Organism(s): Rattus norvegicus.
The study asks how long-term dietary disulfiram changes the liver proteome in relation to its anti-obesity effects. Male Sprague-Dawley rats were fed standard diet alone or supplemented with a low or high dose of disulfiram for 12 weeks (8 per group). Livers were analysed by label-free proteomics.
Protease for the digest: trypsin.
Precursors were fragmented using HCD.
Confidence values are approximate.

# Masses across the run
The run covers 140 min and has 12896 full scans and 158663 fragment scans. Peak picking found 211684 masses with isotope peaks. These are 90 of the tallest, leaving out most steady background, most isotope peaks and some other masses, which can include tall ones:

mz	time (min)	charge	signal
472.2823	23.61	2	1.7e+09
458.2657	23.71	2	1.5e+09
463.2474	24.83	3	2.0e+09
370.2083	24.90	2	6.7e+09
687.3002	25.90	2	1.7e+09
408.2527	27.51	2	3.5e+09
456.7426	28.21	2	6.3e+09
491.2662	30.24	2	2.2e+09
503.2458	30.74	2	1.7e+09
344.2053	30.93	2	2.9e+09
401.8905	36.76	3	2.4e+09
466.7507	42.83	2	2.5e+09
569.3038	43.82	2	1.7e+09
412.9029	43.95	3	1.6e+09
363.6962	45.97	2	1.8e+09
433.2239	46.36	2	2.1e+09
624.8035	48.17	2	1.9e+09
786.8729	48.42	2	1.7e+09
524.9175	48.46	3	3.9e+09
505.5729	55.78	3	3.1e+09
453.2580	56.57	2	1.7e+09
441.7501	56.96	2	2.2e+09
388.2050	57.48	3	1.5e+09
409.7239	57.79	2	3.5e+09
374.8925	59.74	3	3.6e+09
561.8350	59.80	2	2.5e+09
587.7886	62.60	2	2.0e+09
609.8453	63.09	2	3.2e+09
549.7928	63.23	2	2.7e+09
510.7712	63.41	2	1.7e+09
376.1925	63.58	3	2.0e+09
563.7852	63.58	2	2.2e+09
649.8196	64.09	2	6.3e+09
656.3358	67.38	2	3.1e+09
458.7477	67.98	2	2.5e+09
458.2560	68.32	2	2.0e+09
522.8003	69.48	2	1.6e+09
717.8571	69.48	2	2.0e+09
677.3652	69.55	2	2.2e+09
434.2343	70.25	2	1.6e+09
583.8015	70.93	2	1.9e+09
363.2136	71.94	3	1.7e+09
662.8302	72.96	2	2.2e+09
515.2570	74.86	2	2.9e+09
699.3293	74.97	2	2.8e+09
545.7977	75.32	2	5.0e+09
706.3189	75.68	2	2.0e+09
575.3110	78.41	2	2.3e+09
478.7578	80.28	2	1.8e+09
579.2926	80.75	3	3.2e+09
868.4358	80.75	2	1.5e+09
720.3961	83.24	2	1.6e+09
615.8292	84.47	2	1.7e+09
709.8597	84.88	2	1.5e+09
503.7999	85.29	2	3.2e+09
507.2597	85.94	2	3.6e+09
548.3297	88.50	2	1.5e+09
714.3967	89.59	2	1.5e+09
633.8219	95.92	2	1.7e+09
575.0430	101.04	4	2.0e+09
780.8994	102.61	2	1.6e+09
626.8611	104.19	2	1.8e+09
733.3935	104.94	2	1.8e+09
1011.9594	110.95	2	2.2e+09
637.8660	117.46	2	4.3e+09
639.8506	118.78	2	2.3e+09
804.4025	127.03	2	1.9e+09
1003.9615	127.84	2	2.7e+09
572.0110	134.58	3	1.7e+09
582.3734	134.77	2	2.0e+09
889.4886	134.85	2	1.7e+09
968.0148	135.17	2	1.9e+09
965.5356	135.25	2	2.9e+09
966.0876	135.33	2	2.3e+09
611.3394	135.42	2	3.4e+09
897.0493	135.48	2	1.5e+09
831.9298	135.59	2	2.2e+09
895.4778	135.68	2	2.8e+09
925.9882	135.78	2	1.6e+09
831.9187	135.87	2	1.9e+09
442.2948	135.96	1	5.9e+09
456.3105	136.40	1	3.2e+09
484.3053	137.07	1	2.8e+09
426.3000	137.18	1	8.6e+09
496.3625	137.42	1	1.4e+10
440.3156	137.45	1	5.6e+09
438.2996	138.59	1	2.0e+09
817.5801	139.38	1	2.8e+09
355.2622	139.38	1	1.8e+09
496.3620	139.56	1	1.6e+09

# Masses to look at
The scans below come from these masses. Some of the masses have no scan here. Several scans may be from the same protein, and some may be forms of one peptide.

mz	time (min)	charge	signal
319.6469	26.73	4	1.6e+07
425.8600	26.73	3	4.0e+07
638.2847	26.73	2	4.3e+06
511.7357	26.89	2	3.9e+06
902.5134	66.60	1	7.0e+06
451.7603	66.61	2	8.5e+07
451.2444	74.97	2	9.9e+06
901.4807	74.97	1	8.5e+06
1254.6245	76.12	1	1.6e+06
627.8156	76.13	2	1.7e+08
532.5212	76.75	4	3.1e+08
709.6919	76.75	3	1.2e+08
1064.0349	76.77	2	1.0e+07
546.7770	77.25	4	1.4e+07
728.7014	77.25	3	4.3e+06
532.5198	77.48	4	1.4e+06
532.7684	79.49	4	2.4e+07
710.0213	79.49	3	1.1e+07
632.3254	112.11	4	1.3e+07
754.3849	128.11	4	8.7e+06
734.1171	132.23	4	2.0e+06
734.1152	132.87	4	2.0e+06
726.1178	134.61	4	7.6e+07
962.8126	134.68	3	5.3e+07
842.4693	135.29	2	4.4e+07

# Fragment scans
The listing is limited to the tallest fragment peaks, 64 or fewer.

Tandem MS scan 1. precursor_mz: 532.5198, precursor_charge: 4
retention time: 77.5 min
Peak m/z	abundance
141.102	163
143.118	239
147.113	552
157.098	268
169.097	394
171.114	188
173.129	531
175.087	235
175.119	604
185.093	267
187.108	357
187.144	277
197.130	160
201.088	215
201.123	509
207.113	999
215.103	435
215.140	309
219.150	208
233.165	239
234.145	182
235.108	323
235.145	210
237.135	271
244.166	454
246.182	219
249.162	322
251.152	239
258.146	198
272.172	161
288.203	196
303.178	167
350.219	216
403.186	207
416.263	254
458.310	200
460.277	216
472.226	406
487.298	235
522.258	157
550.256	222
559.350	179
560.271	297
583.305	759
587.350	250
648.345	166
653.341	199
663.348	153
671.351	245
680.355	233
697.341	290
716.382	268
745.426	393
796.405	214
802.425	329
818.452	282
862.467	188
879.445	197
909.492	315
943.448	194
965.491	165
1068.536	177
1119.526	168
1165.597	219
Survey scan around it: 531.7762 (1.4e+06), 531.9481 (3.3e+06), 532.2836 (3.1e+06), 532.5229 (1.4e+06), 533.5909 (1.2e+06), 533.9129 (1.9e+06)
Ion assignments: y1 (147.113) | y2 (234.145) | y6^3 (235.145) | b4 (403.186) | a5 (522.258) | b5 (550.256) | y10^2 (560.271) | b6 (663.348) | y7 (818.452) | b8 (909.492) | y10 (1119.526)
Sequence: AHGHFLFVVGEDDKNLNSK (good, 90%)
Protein: Bile acid-CoA:amino acid N-acyltransferase (Baat, Q63276)

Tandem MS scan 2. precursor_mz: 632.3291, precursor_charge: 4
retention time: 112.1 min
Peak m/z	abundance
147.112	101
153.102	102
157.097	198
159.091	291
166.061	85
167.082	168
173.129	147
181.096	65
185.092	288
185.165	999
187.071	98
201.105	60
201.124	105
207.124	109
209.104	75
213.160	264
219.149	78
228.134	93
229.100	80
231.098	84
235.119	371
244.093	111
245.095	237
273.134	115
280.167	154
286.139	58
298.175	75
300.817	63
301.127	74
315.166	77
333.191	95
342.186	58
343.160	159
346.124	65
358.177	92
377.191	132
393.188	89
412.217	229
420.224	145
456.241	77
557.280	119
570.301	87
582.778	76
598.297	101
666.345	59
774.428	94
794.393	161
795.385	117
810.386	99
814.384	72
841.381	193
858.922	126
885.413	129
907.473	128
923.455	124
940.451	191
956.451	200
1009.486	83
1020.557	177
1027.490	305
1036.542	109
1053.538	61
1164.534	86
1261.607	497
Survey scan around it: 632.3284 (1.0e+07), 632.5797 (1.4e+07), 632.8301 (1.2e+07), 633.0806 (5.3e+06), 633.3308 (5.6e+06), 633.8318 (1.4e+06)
Ion assignments: y1 (147.112) | int(PS-CO) (157.097) | imm. W (159.091) | int(PS-H2O) (167.082) | int(SI-CO) (173.129) | int(PS) (185.092) | a2 (185.165) | int(GE) (187.071) | int(SI) (201.124) | int(PH-CO) (207.124) | int(HA) (209.104) | b2 (213.160) | int(IN) (228.134) | int(PH) (235.119) | int(GGE) (244.093) | int(NW-CO) (273.134) | int(IPS-H2O) (280.167) | int(GEV) (286.139) | int(IPS) (298.175) | int(NW) (301.127) | int(SIN) (315.166) | y2 (333.191) | int(GGEV) (343.160) | int(PHAA) (377.191) | int(PSIN) (412.217) | y3 (420.224) | y4 (557.280) | y10^2 (582.778) | int(PSINW) (598.297) | y6 (814.384) | y16^2 (858.922) | y7 (885.413) | b9-NH3 (907.473) | y8 (956.451) | y9-H2O (1009.486) | y9 (1027.490) | b10 (1053.538) | y10 (1164.534) | y11 (1261.607)
Sequence: VIPSINWGGEVIPHAAAQEHSWK (firm, 99%)
Protein: Bile acid-CoA:amino acid N-acyltransferase (Baat, Q63276)

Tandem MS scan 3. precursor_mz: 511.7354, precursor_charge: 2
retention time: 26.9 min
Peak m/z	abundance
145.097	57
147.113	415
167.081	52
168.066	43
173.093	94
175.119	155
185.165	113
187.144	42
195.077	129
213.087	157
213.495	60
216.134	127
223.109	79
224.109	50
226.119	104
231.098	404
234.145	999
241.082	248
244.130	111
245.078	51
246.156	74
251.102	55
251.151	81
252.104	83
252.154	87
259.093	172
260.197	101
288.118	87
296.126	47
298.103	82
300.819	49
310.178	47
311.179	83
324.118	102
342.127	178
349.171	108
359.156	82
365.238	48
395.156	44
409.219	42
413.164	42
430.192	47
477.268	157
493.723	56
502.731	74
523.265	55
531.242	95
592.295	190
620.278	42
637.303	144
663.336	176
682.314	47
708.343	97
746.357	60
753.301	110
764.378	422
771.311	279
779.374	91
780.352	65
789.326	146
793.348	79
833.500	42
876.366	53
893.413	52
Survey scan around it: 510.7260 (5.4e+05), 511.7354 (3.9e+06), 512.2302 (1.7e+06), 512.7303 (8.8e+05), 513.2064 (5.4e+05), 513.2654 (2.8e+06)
Ion assignments: int(TA-CO) (145.097) | y1 (147.113) | int(TA) (173.093) | y2-H2O (216.134) | a2 (231.098) | y2 (234.145) | b2-H2O (241.082) | int(DK) (244.130) | b2 (259.093) | int(TAD) (288.118) | b3-H2O (342.127) | y3 (349.171) | int(DKD) (359.156) | b4-H2O (413.164) | int(ADKD) (430.192) | y4 (477.268) | precursor-H2O^2 (502.731) | y5 (592.295) | y6 (663.336) | y7 (764.378) | b7-H2O (771.311) | b7 (789.326) | b8 (876.366) | y8 (893.413)
Sequence: EETADKDSK (firm, 99%)
Protein: Bile acid-CoA:amino acid N-acyltransferase (Baat, Q63276)

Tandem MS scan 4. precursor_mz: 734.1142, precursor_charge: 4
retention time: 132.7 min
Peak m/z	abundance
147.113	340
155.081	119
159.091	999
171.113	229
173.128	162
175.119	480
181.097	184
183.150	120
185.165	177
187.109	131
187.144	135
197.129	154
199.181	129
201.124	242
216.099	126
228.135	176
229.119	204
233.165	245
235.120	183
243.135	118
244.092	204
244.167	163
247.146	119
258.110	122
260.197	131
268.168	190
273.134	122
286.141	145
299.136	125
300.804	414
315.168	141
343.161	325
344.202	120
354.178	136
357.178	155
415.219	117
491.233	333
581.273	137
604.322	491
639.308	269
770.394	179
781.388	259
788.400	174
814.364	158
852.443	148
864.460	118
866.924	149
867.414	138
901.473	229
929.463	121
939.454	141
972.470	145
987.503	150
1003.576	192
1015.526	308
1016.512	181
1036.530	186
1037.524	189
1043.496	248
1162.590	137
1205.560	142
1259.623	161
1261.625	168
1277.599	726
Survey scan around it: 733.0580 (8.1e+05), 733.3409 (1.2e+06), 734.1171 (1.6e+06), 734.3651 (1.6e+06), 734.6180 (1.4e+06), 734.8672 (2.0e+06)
Ion assignments: y1 (147.113) | imm. W (159.091) | b2-CH4SO (181.097) | int(GGE) (244.092) | int(GEV) (286.141) | int(SIN) (315.168) | int(GGEV) (343.161) | b4 (491.233) | b5 (604.322) | y11^2 (639.308) | b7-H2O (770.394) | b7 (788.400) | y16^2 (866.924) | b8 (901.473) | y25^3 (929.463) | y8 (972.470) | b9 (1015.526) | y9 (1043.496) | y11 (1277.599)
Sequence: M(+15.99)PFVIPSINWGGEVIPHAAAQEHSW(+15.99)K (speculative, 35%); other (fair, 65%)
Protein: Bile acid-CoA:amino acid N-acyltransferase (Baat, Q63276), if the peptide is right

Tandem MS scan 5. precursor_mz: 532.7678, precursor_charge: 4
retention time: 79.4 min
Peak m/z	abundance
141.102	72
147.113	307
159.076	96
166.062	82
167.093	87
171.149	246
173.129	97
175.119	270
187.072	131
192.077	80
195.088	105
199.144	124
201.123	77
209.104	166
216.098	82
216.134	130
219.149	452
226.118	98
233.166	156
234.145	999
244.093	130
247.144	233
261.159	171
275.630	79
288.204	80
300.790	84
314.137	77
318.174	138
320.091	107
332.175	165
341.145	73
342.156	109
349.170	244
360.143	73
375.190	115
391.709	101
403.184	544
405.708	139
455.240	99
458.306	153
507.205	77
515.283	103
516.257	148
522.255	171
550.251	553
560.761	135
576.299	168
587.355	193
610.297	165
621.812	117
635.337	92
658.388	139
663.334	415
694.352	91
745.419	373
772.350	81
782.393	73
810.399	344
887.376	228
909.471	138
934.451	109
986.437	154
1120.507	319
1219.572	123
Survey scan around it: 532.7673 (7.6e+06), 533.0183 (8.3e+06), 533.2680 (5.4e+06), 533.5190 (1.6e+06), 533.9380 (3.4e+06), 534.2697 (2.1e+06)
Against scan 1, this peptide measures about 0.99 Da heavier. Recurring here: scan 1's b4, b5, b6, b8, y1 and y2. Shifted by that mass, divided by the ion's charge: scan 1's y10 to 1120.507, y10^2 to 560.761.
Ion assignments: y1 (147.113) | int(GE-CO) (159.076) | int(HG-CO) (167.093) | int(VV-CO) (171.149) | int(GE) (187.072) | int(HG) (195.088) | int(VV) (199.144) | b2 (209.104) | y2-H2O (216.134) | int(FV-CO) (219.149) | int(FL-CO) (233.166) | y2 (234.145) | int(FV) (247.144) | int(FL) (261.159) | b5^2 (275.630) | b6^2 (332.175) | int(GHF) (342.156) | y3 (349.170) | a4 (375.190) | b4 (403.184) | b7^2 (405.708) | b8^2 (455.240) | a5 (522.255) | b5 (550.251) | y10^2 (560.761) | y5 (576.299) | y11^2 (610.297) | a6 (635.337) | b6 (663.334) | b7 (810.399) | b8 (909.471) | y8 (934.451) | y10 (1120.507) | y11 (1219.572)
Sequence: AHGHFLFVVGEDDKNLN(+0.98)SK (good, 95%)
Protein: Bile acid-CoA:amino acid N-acyltransferase (Baat, Q63276)

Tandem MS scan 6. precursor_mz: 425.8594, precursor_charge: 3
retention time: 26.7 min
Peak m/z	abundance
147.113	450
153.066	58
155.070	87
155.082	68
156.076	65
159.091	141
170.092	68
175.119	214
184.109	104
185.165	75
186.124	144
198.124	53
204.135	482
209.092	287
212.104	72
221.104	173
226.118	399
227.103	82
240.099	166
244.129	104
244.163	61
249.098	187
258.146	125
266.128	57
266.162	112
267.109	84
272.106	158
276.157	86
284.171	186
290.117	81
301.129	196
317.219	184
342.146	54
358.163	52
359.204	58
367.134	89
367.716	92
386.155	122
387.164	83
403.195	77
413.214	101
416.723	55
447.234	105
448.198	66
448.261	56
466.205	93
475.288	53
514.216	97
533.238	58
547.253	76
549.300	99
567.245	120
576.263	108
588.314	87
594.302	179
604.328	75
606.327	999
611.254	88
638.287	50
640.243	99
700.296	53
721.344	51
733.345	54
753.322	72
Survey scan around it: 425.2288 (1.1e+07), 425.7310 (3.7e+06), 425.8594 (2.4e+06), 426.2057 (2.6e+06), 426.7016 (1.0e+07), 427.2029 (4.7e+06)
Ion assignments: y1 (147.113) | imm. W (159.091) | a2 (221.104) | b2 (249.098) | y2-H2O (258.146) | y2 (276.157) | a3 (358.163) | b3 (386.155) | y3 (413.214) | b4 (514.216) | precursor^2 (638.287) | b5 (700.296)
Sequence: (-17.03)-QHHQWYHEK (firm, 99%)
Protein: 3-oxo-5-alpha-steroid 4-dehydrogenase 1 (Srd5a1, P24008)
Looks chimeric with: DKGTMLGK/2 at m/z 425.23, with y2 (204.135) | b2 (244.129) | y3 (317.219) | y4 (448.261) | b5 (533.238) | y6 (606.327)

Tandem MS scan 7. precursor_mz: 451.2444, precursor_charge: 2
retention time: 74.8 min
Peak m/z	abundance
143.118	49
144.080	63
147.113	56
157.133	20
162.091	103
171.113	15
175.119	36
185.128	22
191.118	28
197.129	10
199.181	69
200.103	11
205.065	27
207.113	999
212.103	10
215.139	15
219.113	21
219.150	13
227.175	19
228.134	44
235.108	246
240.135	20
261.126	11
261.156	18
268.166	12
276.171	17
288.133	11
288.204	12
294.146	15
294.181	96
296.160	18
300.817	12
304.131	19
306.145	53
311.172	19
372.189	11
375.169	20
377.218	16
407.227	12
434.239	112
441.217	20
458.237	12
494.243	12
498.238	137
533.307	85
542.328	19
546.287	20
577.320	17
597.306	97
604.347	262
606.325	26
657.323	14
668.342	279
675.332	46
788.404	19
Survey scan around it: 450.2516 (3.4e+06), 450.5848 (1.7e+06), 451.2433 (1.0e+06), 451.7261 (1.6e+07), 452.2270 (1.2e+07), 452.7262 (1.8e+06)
Ion assignments: y1 (147.113) | a3 (268.166) | y2 (294.146) | b3 (296.160) | y3 (407.227) | y5-CH4SO (542.328) | y5 (606.325)
Sequence: (-17.03)-QAIAQLM(+15.99)K (good, 90%)
Protein: Bile acid-CoA:amino acid N-acyltransferase (Baat, Q63276)
Looks chimeric with: SFAVGM(+15.99)FK/2 at m/z 451.73, with b2 (235.108) | y2 (294.181) | b3 (306.145) | y3 (441.217) | y4 (498.238) | y5 (597.306) | y6 (668.342)

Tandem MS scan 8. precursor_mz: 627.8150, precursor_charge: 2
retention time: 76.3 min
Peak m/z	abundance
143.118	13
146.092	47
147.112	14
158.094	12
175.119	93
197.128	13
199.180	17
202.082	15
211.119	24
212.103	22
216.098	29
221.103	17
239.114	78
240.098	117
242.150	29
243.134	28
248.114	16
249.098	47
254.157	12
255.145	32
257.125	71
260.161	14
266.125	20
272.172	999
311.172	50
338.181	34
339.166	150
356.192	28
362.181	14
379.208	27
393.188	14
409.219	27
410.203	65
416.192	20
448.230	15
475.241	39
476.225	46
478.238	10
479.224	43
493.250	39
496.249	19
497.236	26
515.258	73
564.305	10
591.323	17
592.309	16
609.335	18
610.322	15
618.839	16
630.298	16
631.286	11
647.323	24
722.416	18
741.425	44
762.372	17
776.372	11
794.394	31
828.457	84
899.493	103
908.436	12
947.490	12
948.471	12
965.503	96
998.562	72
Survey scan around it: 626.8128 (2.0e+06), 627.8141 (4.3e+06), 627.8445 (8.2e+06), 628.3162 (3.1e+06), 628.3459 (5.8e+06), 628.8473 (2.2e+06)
Ion assignments: y2-H2O (242.150) | y2-NH3 (243.134) | b2-H2O (248.114) | b2-NH3 (249.098) | y2 (260.161) | b2 (266.125) | b3-NH3 (362.181) | b3 (379.208) | b4-H2O (475.241) | b4-NH3 (476.225) | b4 (493.250) | b6-NH3 (630.298) | b6 (647.323) | y7 (762.372) | b7 (794.394) | b8 (908.436)
Sequence: QHLNPGFNSQL (good, 90%)
Protein: Bile acid-CoA:amino acid N-acyltransferase (Baat, Q63276)

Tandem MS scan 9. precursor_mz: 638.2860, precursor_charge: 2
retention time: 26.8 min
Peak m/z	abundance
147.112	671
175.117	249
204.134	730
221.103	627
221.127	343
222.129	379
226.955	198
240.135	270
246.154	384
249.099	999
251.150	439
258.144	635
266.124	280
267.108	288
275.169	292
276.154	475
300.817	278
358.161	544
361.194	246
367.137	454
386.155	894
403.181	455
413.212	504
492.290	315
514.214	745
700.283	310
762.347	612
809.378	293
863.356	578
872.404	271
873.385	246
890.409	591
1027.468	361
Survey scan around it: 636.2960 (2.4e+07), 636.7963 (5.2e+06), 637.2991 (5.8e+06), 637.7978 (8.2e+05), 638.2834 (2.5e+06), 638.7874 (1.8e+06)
Same neutral mass as scan 6, in a different charge state and at about the same time. Shared peaks include scan 6's b2, b3, b4, b5, y1, y2 and y3.
Ion assignments: y1 (147.112) | a2 (221.103) | b2 (249.099) | y2-H2O (258.144) | int(HQ) (266.124) | int(HE) (267.108) | y2 (276.154) | a3 (358.161) | b3 (386.155) | int(HHQ) (403.181) | y3 (413.212) | b4 (514.214) | b5 (700.283) | y5 (762.347) | b6 (863.356) | y6-H2O (872.404) | y6-NH3 (873.385) | y6 (890.409) | y7 (1027.468)
Sequence: (-17.03)-QHHQWYHEK (firm, 99%)
Protein: 3-oxo-5-alpha-steroid 4-dehydrogenase 1 (Srd5a1, P24008)

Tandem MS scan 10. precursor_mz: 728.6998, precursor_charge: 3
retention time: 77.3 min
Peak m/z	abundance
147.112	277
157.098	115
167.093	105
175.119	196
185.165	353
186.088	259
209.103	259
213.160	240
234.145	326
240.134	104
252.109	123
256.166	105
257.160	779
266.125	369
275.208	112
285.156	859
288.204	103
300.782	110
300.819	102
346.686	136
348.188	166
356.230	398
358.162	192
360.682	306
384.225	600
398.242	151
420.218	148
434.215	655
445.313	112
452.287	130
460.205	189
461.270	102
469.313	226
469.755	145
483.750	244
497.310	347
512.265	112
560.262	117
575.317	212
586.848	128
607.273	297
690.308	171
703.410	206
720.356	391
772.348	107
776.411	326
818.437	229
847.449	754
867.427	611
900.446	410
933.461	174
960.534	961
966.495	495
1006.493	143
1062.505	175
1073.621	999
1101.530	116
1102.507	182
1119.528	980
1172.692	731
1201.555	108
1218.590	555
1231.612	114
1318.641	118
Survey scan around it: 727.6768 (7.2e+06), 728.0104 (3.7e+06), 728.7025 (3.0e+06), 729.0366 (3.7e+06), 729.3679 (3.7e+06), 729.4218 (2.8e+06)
Ion assignments: y1 (147.112) | int(VG) (157.098) | b2 (209.103) | y2 (234.145) | int(GH(+57.02)) (252.109) | int(VVG) (256.166) | b3 (266.125) | y3 (348.188) | int(KNL) (356.230) | b6^2 (360.682) | b7^2 (434.215) | b4 (460.205) | y4 (461.270) | b8^2 (483.750) | int(GH(+57.02)FL) (512.265) | y10^2 (560.262) | y5 (575.317) | b5 (607.273) | y6 (703.410) | b6 (720.356) | y7 (818.437) | b7 (867.427) | y8 (933.461) | b8 (966.495) | y9 (1062.505) | y10-NH3 (1102.507) | y10 (1119.528) | y11 (1218.590)
Sequence: AHGH(+57.02)FLFVVGEDDKNLNSK (tentative, 40%); AH(+57.02)GHFLFVVGEDDKNLNSK (speculative, 25%); (+57.02)-AHGHFLFVVGEDDKNLNSK (speculative, 10%); other (speculative, 25%)
The fragments leave the site open.
Protein: Bile acid-CoA:amino acid N-acyltransferase (Baat, Q63276), if the peptide is right

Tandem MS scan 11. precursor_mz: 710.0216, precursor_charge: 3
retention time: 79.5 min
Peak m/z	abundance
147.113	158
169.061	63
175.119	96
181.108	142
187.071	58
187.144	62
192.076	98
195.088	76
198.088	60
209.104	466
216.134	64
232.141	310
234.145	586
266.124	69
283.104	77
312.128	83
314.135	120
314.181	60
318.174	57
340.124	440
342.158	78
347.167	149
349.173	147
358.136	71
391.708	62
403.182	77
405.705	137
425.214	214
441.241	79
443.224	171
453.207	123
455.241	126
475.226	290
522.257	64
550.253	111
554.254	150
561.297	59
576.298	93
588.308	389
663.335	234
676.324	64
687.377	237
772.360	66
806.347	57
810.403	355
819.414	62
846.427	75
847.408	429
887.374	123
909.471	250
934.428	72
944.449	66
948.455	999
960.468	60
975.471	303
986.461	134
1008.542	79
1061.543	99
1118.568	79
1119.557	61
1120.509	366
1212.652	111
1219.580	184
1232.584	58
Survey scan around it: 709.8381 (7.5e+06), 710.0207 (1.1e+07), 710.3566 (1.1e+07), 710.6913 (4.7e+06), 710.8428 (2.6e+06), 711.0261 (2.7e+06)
Same neutral mass as scan 5, in a different charge state and at about the same time. Shared peaks include scan 5's b8, b8^2, y1, y2, y3, y5, y10 and y11.
Ion assignments: y1 (147.113) | a2 (181.108) | b2 (209.104) | y2-H2O (216.134) | y2 (234.145) | b3 (266.124) | int(GHF) (342.158) | y3 (349.173) | b4 (403.182) | b7^2 (405.705) | b8^2 (455.241) | a5 (522.257) | b5 (550.253) | y5 (576.298) | b6 (663.335) | b7 (810.403) | y7 (819.414) | b8 (909.471) | y17^2 (960.468) | b9 (1008.542) | y10 (1120.509) | y11 (1219.580)
Sequence: AHGHFLFVVGEDDKNLN(+0.98)SK (firm, 98%)
Protein: Bile acid-CoA:amino acid N-acyltransferase (Baat, Q63276)

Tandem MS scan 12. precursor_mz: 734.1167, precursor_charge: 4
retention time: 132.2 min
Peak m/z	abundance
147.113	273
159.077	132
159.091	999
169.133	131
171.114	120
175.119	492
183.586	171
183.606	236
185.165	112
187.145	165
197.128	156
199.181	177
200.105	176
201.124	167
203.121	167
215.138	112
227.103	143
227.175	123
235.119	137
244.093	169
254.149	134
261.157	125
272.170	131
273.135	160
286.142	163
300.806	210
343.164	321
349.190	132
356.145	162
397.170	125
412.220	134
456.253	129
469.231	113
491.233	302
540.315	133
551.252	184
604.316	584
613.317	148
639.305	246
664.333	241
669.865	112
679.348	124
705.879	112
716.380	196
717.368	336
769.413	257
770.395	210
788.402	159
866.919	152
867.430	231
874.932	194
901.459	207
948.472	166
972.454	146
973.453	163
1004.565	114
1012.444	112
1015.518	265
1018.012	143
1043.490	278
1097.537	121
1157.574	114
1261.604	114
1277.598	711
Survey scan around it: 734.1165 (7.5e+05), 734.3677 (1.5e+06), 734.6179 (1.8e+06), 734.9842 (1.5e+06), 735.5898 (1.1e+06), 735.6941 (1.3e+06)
Ion assignments: y1 (147.113) | imm. W (159.091) | int(GGE) (244.093) | int(GEV) (286.142) | int(GGEV) (343.164) | y2 (349.190) | int(PSIN) (412.220) | b4 (491.233) | b5-CH4SO (540.315) | b5 (604.316) | y11^2 (639.305) | b7-H2O (770.395) | b7 (788.402) | y16^2 (866.919) | y8 (972.454) | y8 13C (973.453) | y9 (1043.490) | y11 (1277.598)
Sequence: M(+15.99)PFVIPSINWGGEVIPHAAAQEHSW(+15.99)K (speculative, 35%); other (fair, 65%)
Protein: Bile acid-CoA:amino acid N-acyltransferase (Baat, Q63276), if the peptide is right

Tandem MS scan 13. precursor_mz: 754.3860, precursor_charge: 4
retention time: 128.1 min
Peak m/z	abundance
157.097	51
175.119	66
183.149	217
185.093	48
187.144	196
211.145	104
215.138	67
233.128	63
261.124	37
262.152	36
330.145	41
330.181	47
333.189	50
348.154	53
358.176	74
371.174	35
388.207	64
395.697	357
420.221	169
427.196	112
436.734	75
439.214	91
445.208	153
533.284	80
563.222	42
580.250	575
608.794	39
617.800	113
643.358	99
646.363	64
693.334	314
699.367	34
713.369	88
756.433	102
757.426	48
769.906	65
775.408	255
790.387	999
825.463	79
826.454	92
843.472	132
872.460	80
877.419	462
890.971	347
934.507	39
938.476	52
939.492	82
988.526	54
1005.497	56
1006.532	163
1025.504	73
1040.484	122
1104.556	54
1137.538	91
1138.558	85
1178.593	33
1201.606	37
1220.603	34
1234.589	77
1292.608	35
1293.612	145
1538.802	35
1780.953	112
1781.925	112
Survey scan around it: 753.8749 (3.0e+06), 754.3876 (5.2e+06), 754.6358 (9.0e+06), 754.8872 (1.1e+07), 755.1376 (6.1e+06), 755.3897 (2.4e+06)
Ion assignments: int(SP-CO) (157.097) | y1 (175.119) | int(PL-CO) (183.149) | int(SP) (185.093) | int(TL-CO) (187.144) | int(PL) (211.145) | int(TL) (215.138) | int(YP-CO) (233.128) | int(YP) (261.124) | y2 (262.152) | int(SYP-H2O) (330.145) | y3 (333.189) | int(SYP) (348.154) | int(PPY) (358.176) | int(PLC(+57.02)) (371.174) | y7^2 (395.697) | y4 (420.221) | y8^2 (439.214) | int(PPYS) (445.208) | int(PGAGHL) (533.284) | y5-NH3 (563.222) | y5 (580.250) | y11-H2O^2 (608.794) | y11^2 (617.800) | b5 (643.358) | y6 (693.334) | b13^2 (713.369) | b6 (756.433) | b14^2 (769.906) | y7 (790.387) | b7-H2O (825.463) | b15^2 (826.454) | b7 (843.472) | y8 (877.419) | b16^2 (890.971) | b17^2 (939.492) | b8-H2O (988.526) | b8 (1006.532) | y9 (1040.484) | b20-NH3^2 (1104.556) | y10 (1137.538) | y11 (1234.589) | b14 (1538.802) | b16 (1780.953)
Sequence: KNWTLLSYPGAGHLIEPPYSPLC(+57.02)SASR (firm, 99%)
Protein: Bile acid-CoA:amino acid N-acyltransferase (Baat, Q63276)

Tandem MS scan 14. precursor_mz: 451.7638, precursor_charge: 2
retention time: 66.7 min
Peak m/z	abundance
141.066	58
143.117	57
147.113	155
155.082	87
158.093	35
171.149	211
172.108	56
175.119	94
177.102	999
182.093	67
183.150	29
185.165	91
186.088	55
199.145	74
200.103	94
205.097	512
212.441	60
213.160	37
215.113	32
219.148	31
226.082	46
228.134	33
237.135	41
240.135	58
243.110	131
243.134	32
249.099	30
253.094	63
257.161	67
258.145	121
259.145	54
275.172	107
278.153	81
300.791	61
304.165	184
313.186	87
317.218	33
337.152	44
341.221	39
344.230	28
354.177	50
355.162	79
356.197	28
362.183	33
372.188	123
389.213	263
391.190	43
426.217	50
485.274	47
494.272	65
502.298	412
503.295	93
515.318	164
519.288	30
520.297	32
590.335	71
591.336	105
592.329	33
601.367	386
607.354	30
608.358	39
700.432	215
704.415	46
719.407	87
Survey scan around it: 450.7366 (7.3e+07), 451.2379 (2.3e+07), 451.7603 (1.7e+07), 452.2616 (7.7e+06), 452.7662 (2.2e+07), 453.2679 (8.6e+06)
Ion assignments: y1 (147.113) | a2 (172.108) | b2-H2O (182.093) | b2 (200.103) | y2 (278.153) | b3 (313.186) | b5-H2O (494.272) | y5 (590.335) | b6-H2O (607.354)
Sequence: QAIAQLMK (good, 90%)
Protein: Bile acid-CoA:amino acid N-acyltransferase (Baat, Q63276)
Looks chimeric with: GGAGFPTGLK/2 at m/z 452.75, with b3 (186.088) | b4 (243.110) | y3 (317.218) | y5 (515.318) | y7 (719.407)

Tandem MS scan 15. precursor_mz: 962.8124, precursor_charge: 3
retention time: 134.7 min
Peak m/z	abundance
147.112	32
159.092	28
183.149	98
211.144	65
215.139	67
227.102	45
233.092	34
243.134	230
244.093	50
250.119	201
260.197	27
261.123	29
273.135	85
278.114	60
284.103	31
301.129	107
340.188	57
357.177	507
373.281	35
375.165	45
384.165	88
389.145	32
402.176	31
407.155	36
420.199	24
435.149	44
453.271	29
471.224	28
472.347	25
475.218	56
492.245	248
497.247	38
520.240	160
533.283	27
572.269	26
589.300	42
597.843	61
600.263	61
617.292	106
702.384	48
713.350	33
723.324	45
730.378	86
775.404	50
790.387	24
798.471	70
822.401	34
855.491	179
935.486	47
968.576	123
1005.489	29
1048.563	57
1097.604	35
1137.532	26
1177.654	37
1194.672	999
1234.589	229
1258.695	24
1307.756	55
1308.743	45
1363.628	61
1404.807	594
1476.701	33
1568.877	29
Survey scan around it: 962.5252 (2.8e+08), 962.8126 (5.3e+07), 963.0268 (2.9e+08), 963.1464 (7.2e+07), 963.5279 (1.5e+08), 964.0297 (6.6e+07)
Compared with scan 13, the neutral mass is about 128.10 Da lighter. The peaks in common include that scan's y7, y10 and y11.
Ion assignments: imm. W (159.092) | a2 (273.135) | b2-NH3 (284.103) | b2 (301.129) | b3-H2O (384.165) | b3 (402.176) | b4-H2O (497.247) | y7 (790.387) | y10 (1137.532) | y11 (1234.589) | y12 (1363.628) | y13 (1476.701)
Sequence: NWTLLSYPGAGHLIEPPYSPLC(+57.02)SASR (good, 90%)
Protein: Bile acid-CoA:amino acid N-acyltransferase (Baat, Q63276)
Looks chimeric with: LENYPIPELGPNDVLLK/2 at m/z 962.53, with y1 (147.112) | b2 (243.134) | y2 (260.197) | b3 (357.177) | y3 (373.281) | y4 (472.347) | b4 (520.240) | b5 (617.292) | b6 (730.378) | y7 (798.471) | y8 (855.491) | y9 (968.576) | y11 (1194.672) | y12 (1307.756) | y13 (1404.807)

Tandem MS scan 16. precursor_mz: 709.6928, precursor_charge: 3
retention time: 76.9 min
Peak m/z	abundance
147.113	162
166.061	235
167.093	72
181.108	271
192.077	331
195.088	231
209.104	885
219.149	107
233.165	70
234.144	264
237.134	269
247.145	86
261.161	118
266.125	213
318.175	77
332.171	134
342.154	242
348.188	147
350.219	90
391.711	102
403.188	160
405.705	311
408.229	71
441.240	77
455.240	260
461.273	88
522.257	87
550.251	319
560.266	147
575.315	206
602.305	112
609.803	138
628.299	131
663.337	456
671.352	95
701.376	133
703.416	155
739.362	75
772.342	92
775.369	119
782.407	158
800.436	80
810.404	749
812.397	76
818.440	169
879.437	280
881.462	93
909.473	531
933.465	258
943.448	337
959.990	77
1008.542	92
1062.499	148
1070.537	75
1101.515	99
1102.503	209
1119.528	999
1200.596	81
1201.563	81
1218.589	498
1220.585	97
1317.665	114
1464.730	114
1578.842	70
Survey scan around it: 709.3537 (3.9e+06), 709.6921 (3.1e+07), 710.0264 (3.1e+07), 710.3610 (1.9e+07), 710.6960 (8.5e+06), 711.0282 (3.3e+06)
Same neutral mass as scan 1, in a different charge state. Shared peaks include that scan's b5, b6, b8, y1, y2, y7, y10 and y10^2.
Ion assignments: y1 (147.113) | int(HG-CO) (167.093) | a2 (181.108) | int(HG) (195.088) | b2 (209.104) | int(FV-CO) (219.149) | int(FL-CO) (233.165) | y2 (234.144) | int(FV) (247.145) | int(FL) (261.161) | b3 (266.125) | b6^2 (332.171) | int(GHF) (342.154) | y3 (348.188) | b4 (403.188) | b7^2 (405.705) | int(FLF) (408.229) | b8^2 (455.240) | y4 (461.273) | a5 (522.257) | b5 (550.251) | y10^2 (560.266) | y5 (575.315) | y11^2 (609.803) | b6 (663.337) | y6 (703.416) | a7 (782.407) | y7-H2O (800.436) | b7 (810.404) | y7 (818.440) | b8 (909.473) | y8 (933.465) | y17^2 (959.990) | b9 (1008.542) | y9 (1062.499) | y10-H2O (1101.515) | y10-NH3 (1102.503) | y10 (1119.528) | y11-H2O (1200.596) | y11-NH3 (1201.563) | y11 (1218.589) | y12 (1317.665) | y13 (1464.730)
Sequence: AHGHFLFVVGEDDKNLNSK (firm, 99%)
Protein: Bile acid-CoA:amino acid N-acyltransferase (Baat, Q63276)

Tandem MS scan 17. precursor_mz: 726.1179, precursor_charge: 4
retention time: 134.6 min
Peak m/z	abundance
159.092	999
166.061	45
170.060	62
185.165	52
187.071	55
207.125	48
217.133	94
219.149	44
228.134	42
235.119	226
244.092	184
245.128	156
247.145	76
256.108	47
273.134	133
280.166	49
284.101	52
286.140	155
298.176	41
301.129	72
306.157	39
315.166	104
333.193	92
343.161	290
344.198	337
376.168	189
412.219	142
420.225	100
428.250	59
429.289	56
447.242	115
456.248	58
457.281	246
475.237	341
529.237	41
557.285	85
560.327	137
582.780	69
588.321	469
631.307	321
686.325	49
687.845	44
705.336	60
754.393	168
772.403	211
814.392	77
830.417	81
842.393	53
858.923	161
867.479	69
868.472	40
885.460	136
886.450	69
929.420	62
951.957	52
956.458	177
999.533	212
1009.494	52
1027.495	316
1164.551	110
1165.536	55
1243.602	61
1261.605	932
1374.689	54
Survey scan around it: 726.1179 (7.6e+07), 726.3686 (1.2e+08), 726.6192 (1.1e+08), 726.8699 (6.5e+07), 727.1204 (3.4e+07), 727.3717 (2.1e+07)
Against scan 2, the neutral mass is about 375.16 Da heavier. Shared peaks include scan 2's y3, y4, y8, y9, y10, y10^2, y11 and y16^2. Shifted by that mass: that scan's b2 to 588.321 (b5 here).
Ion assignments: imm. W (159.092) | int(GE) (187.071) | int(PH-CO) (207.125) | int(PF-CO) (217.133) | int(FV-CO) (219.149) | int(IN) (228.134) | int(PH) (235.119) | int(GGE) (244.092) | int(PF) (245.128) | int(FV) (247.145) | int(NW-CO) (273.134) | int(IPS-H2O) (280.166) | int(GEV) (286.140) | int(IPS) (298.176) | int(NW) (301.129) | int(PHA) (306.157) | int(SIN) (315.166) | y2 (333.193) | int(GGEV) (343.161) | int(PFV) (344.198) | b3 (376.168) | int(PSIN) (412.219) | y3 (420.225) | a4 (447.242) | int(PFVI) (457.281) | b4 (475.237) | y4 (557.285) | a5 (560.327) | y10^2 (582.780) | b5 (588.321) | y11^2 (631.307) | y5 (686.325) | y12^2 (687.845) | b7-H2O (754.393) | b7 (772.403) | y15^2 (830.417) | y16^2 (858.923) | b8-H2O (867.479) | y17^2 (951.957) | y8 (956.458) | b9 (999.533) | y9 (1027.495) | y10 (1164.551) | y11-H2O (1243.602) | y11 (1261.605) | y12 (1374.689)
Sequence: MPFVIPSINWGGEVIPHAAAQEHSWK (firm, 98%)
Protein: Bile acid-CoA:amino acid N-acyltransferase (Baat, Q63276)

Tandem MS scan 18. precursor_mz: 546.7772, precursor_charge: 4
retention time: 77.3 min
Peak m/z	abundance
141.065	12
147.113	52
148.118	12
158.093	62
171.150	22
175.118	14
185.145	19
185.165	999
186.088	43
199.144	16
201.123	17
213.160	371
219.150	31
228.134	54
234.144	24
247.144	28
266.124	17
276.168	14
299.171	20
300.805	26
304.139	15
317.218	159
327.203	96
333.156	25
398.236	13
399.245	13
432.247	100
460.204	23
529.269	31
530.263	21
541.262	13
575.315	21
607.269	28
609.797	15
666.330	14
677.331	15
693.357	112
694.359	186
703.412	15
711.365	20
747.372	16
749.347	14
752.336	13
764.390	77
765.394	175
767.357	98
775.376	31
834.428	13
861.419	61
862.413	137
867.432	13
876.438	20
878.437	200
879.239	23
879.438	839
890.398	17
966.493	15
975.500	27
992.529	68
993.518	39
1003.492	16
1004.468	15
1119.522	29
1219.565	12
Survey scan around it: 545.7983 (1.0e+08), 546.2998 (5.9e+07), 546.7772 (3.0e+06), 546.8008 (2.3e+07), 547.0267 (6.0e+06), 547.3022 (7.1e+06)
Ion assignments: y1 (147.113) | y1 13C (148.118) | y2 (234.144) | b2 (266.124) | b5^2 (304.139) | b4 (460.204) | y5 (575.315) | b5 (607.269) | y11^2 (609.797) | y6 (703.412) | b15^2 (862.413) | b7 (867.432) | b8 (966.493) | y10 (1119.522)
Sequence: AH(+57.02)GHFLFVVGEDDKNLNSK (speculative, 20%); AHGH(+57.02)FLFVVGEDDKNLNSK (speculative, 15%); (+57.02)-AHGHFLFVVGEDDKNLNSK (speculative, 5%); other (tentative, 60%)
The fragments leave the site open.
Protein: Bile acid-CoA:amino acid N-acyltransferase (Baat, Q63276), if the peptide is right

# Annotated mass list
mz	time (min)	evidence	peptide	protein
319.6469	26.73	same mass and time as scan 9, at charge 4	(-17.03)-QHHQWYHEK	Srd5a1
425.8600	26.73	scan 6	(-17.03)-QHHQWYHEK	Srd5a1
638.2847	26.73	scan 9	(-17.03)-QHHQWYHEK	Srd5a1
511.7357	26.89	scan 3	EETADKDSK	Baat
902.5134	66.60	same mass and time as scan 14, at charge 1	QAIAQLMK	Baat
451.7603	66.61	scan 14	QAIAQLMK	Baat
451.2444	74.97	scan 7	(-17.03)-QAIAQLM(+15.99)K	Baat
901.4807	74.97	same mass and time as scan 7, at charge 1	(-17.03)-QAIAQLM(+15.99)K	Baat
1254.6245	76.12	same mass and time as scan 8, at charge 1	QHLNPGFNSQL	Baat
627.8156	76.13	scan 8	QHLNPGFNSQL	Baat
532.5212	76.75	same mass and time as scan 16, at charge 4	AHGHFLFVVGEDDKNLNSK	Baat
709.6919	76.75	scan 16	AHGHFLFVVGEDDKNLNSK	Baat
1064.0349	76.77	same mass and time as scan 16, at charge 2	AHGHFLFVVGEDDKNLNSK	Baat
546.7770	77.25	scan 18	AH(+57.02)GHFLFVVGEDDKNLNSK (only a guess)	Baat, if the peptide is right
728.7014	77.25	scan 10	AHGH(+57.02)FLFVVGEDDKNLNSK (only a guess)	Baat, if the peptide is right
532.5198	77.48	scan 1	AHGHFLFVVGEDDKNLNSK	Baat
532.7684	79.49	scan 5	AHGHFLFVVGEDDKNLN(+0.98)SK	Baat
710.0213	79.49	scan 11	AHGHFLFVVGEDDKNLN(+0.98)SK	Baat
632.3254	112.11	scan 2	VIPSINWGGEVIPHAAAQEHSWK	Baat
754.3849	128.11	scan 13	KNWTLLSYPGAGHLIEPPYSPLC(+57.02)SASR	Baat
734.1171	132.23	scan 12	M(+15.99)PFVIPSINWGGEVIPHAAAQEHSW(+15.99)K (only a guess)	Baat, if the peptide is right
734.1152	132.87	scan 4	M(+15.99)PFVIPSINWGGEVIPHAAAQEHSW(+15.99)K (only a guess)	Baat, if the peptide is right
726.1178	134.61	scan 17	MPFVIPSINWGGEVIPHAAAQEHSWK	Baat
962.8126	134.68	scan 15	NWTLLSYPGAGHLIEPPYSPLC(+57.02)SASR	Baat
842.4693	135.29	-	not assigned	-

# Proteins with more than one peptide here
- Scans 1, 2, 3, 5, 7, 8, 11, 13, 14, 15, 16 and 17: 8 peptides of Bile acid-CoA:amino acid N-acyltransferase (Baat, Q63276). These scans cover residues 300-308, 316-334, 339-346, 350-402 and 410-420 of its 420 residues. Scans 4, 10, 12 and 18 may belong here too.